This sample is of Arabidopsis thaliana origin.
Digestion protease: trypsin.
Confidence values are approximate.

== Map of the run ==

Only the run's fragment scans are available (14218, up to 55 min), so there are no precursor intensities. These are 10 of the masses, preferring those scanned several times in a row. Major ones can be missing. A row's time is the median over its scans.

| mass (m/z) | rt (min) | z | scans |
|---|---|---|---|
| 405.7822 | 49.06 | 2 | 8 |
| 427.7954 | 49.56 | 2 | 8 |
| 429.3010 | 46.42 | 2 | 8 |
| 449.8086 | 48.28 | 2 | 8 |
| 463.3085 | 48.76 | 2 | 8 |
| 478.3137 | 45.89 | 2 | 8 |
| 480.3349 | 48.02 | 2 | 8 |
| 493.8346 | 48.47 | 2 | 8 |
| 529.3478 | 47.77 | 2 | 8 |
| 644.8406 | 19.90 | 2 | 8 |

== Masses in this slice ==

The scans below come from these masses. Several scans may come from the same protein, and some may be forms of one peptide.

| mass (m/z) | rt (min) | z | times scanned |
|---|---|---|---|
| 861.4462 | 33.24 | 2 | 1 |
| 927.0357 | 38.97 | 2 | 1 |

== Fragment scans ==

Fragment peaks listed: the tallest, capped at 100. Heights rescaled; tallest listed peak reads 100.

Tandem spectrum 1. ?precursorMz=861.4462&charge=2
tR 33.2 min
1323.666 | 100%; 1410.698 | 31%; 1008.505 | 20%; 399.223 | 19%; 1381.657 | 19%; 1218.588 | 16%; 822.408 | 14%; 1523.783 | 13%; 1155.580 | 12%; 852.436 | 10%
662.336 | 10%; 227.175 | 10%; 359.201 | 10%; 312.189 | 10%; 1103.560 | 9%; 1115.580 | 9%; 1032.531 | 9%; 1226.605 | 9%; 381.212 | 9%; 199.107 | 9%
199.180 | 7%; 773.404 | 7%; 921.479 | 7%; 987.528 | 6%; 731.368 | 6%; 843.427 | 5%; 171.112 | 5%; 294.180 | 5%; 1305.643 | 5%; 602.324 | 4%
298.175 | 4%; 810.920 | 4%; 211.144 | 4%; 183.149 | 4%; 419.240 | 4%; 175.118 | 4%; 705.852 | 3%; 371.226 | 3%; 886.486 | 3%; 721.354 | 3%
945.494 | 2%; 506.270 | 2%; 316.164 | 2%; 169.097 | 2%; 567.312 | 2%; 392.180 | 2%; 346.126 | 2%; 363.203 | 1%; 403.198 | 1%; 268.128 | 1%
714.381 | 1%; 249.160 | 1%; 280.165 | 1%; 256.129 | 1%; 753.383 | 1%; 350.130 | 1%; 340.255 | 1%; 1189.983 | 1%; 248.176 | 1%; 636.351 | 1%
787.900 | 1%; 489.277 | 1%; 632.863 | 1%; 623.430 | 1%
ID: TPLSPAFSVTSQSPFR
ID confidence: very strong, 99%
Other possibilities: nothing close
Protein: Transcription factor bHLH153 (BHLH153, Q7XJU2)
What each peak is:
m/z 1323.666: y12
m/z 1410.698: y13
m/z 1008.505: y9
m/z 399.223: b4
m/z 822.408: y7
m/z 1523.783: y14
m/z 1155.580: y10
m/z 852.436: prec-H2O++
m/z 662.336: y12++
m/z 312.189: b3
m/z 1226.605: y11
m/z 381.212: b4-H2O
m/z 199.107: b2
m/z 921.479: y8
m/z 171.112: a2
m/z 294.180: b3-H2O
m/z 298.175: int(PLS)
m/z 810.920: y15++
m/z 211.144: int(PL)
m/z 183.149: int(PL-CO)
m/z 419.240: y3
m/z 175.118: y1
m/z 705.852: y13++
m/z 371.226: a4
m/z 721.354: y6
m/z 506.270: y4
m/z 316.164: int(PAF)
m/z 169.097: int(PA)
m/z 567.312: b6
m/z 403.198: int(SPAF)
m/z 714.381: b7
m/z 280.165: int(PLS-H2O)
m/z 256.129: int(SPA)
m/z 753.383: y14-H2O++

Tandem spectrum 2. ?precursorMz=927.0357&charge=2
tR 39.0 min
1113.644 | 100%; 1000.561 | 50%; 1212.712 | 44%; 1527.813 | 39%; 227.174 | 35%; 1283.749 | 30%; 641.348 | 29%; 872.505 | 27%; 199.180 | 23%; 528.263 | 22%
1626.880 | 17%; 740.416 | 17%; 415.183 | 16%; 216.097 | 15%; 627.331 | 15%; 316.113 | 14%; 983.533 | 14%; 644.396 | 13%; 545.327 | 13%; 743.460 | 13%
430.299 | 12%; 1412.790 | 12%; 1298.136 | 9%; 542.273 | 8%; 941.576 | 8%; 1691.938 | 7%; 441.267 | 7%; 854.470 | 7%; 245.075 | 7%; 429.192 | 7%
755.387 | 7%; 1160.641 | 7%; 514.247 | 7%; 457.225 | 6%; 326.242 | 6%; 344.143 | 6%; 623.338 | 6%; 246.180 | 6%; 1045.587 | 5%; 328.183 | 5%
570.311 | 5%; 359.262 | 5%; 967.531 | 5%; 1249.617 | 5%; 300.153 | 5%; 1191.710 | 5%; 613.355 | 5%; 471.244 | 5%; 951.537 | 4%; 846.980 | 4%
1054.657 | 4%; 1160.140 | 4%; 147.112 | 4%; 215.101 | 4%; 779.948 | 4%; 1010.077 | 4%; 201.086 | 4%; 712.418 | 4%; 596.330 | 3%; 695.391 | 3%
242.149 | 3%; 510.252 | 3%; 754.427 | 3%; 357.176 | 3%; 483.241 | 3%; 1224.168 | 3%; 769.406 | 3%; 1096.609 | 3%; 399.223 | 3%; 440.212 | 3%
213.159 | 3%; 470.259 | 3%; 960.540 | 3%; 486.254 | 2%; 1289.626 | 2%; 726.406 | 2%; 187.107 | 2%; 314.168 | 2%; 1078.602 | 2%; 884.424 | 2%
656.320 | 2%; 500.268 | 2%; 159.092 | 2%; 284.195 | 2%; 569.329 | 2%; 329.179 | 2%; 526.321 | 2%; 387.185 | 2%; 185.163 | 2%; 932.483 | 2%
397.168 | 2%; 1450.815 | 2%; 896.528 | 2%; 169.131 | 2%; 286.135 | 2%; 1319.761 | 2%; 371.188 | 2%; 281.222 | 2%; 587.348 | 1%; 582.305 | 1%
ID: LLVDEAVLQEVVDALVK
ID confidence: very strong, 99%
Other possibilities: nothing close
Protein: Small ribosomal subunit protein mS79 (rPPR3b) (At3g13160, Q9LK57)
What each peak is:
m/z 1113.644: y10
m/z 1000.561: y9
m/z 1212.712: y11
m/z 1527.813: y14
m/z 227.174: b2
m/z 1283.749: y12
m/z 641.348: b6
m/z 872.505: y8
m/z 199.180: a2
m/z 1626.880: y15
m/z 740.416: b7
m/z 415.183: int(VDEA)
m/z 316.113: int(DEA)
m/z 983.533: y9-NH3
m/z 644.396: y6
m/z 545.327: y5
m/z 743.460: y7
m/z 430.299: y4
m/z 1412.790: y13
m/z 441.267: b4
m/z 245.075: int(DE)
m/z 457.225: int(LVDE)
m/z 326.242: b3
m/z 344.143: int(VDE)
m/z 623.338: b6-H2O
m/z 246.180: y2
m/z 328.183: int(LVD)
m/z 570.311: b5
m/z 359.262: y3
m/z 300.153: int(EAV)
m/z 613.355: a6
m/z 147.112: y1
m/z 215.101: int(VD)
m/z 201.086: int(EA)
m/z 712.418: a7
m/z 242.149: int(LQ)
m/z 357.176: int(QEV)
m/z 1096.609: y10-NH3
m/z 399.223: int(VDAL)
m/z 213.159: int(LV)
m/z 470.259: int(VLQE)
m/z 187.107: int(VD-CO)
m/z 314.168: int(VVD)
m/z 284.195: int(AVL)
m/z 185.163: int(LV-CO)
m/z 371.188: int(LQE)
Further peaks fit a co-eluting peptide: SQIQTEAVQVGLAMQHLGALLLELGR/3 at m/z 925.84, with b2 216.097, b3 329.179, y5 587.348, y9 941.576, y10 1054.657, y11 1191.710, y13 1450.815

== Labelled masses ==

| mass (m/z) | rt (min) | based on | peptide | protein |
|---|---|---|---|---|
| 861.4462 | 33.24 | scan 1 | TPLSPAFSVTSQSPFR | BHLH153 |
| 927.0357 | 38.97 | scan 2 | LLVDEAVLQEVVDALVK | At3g13160 |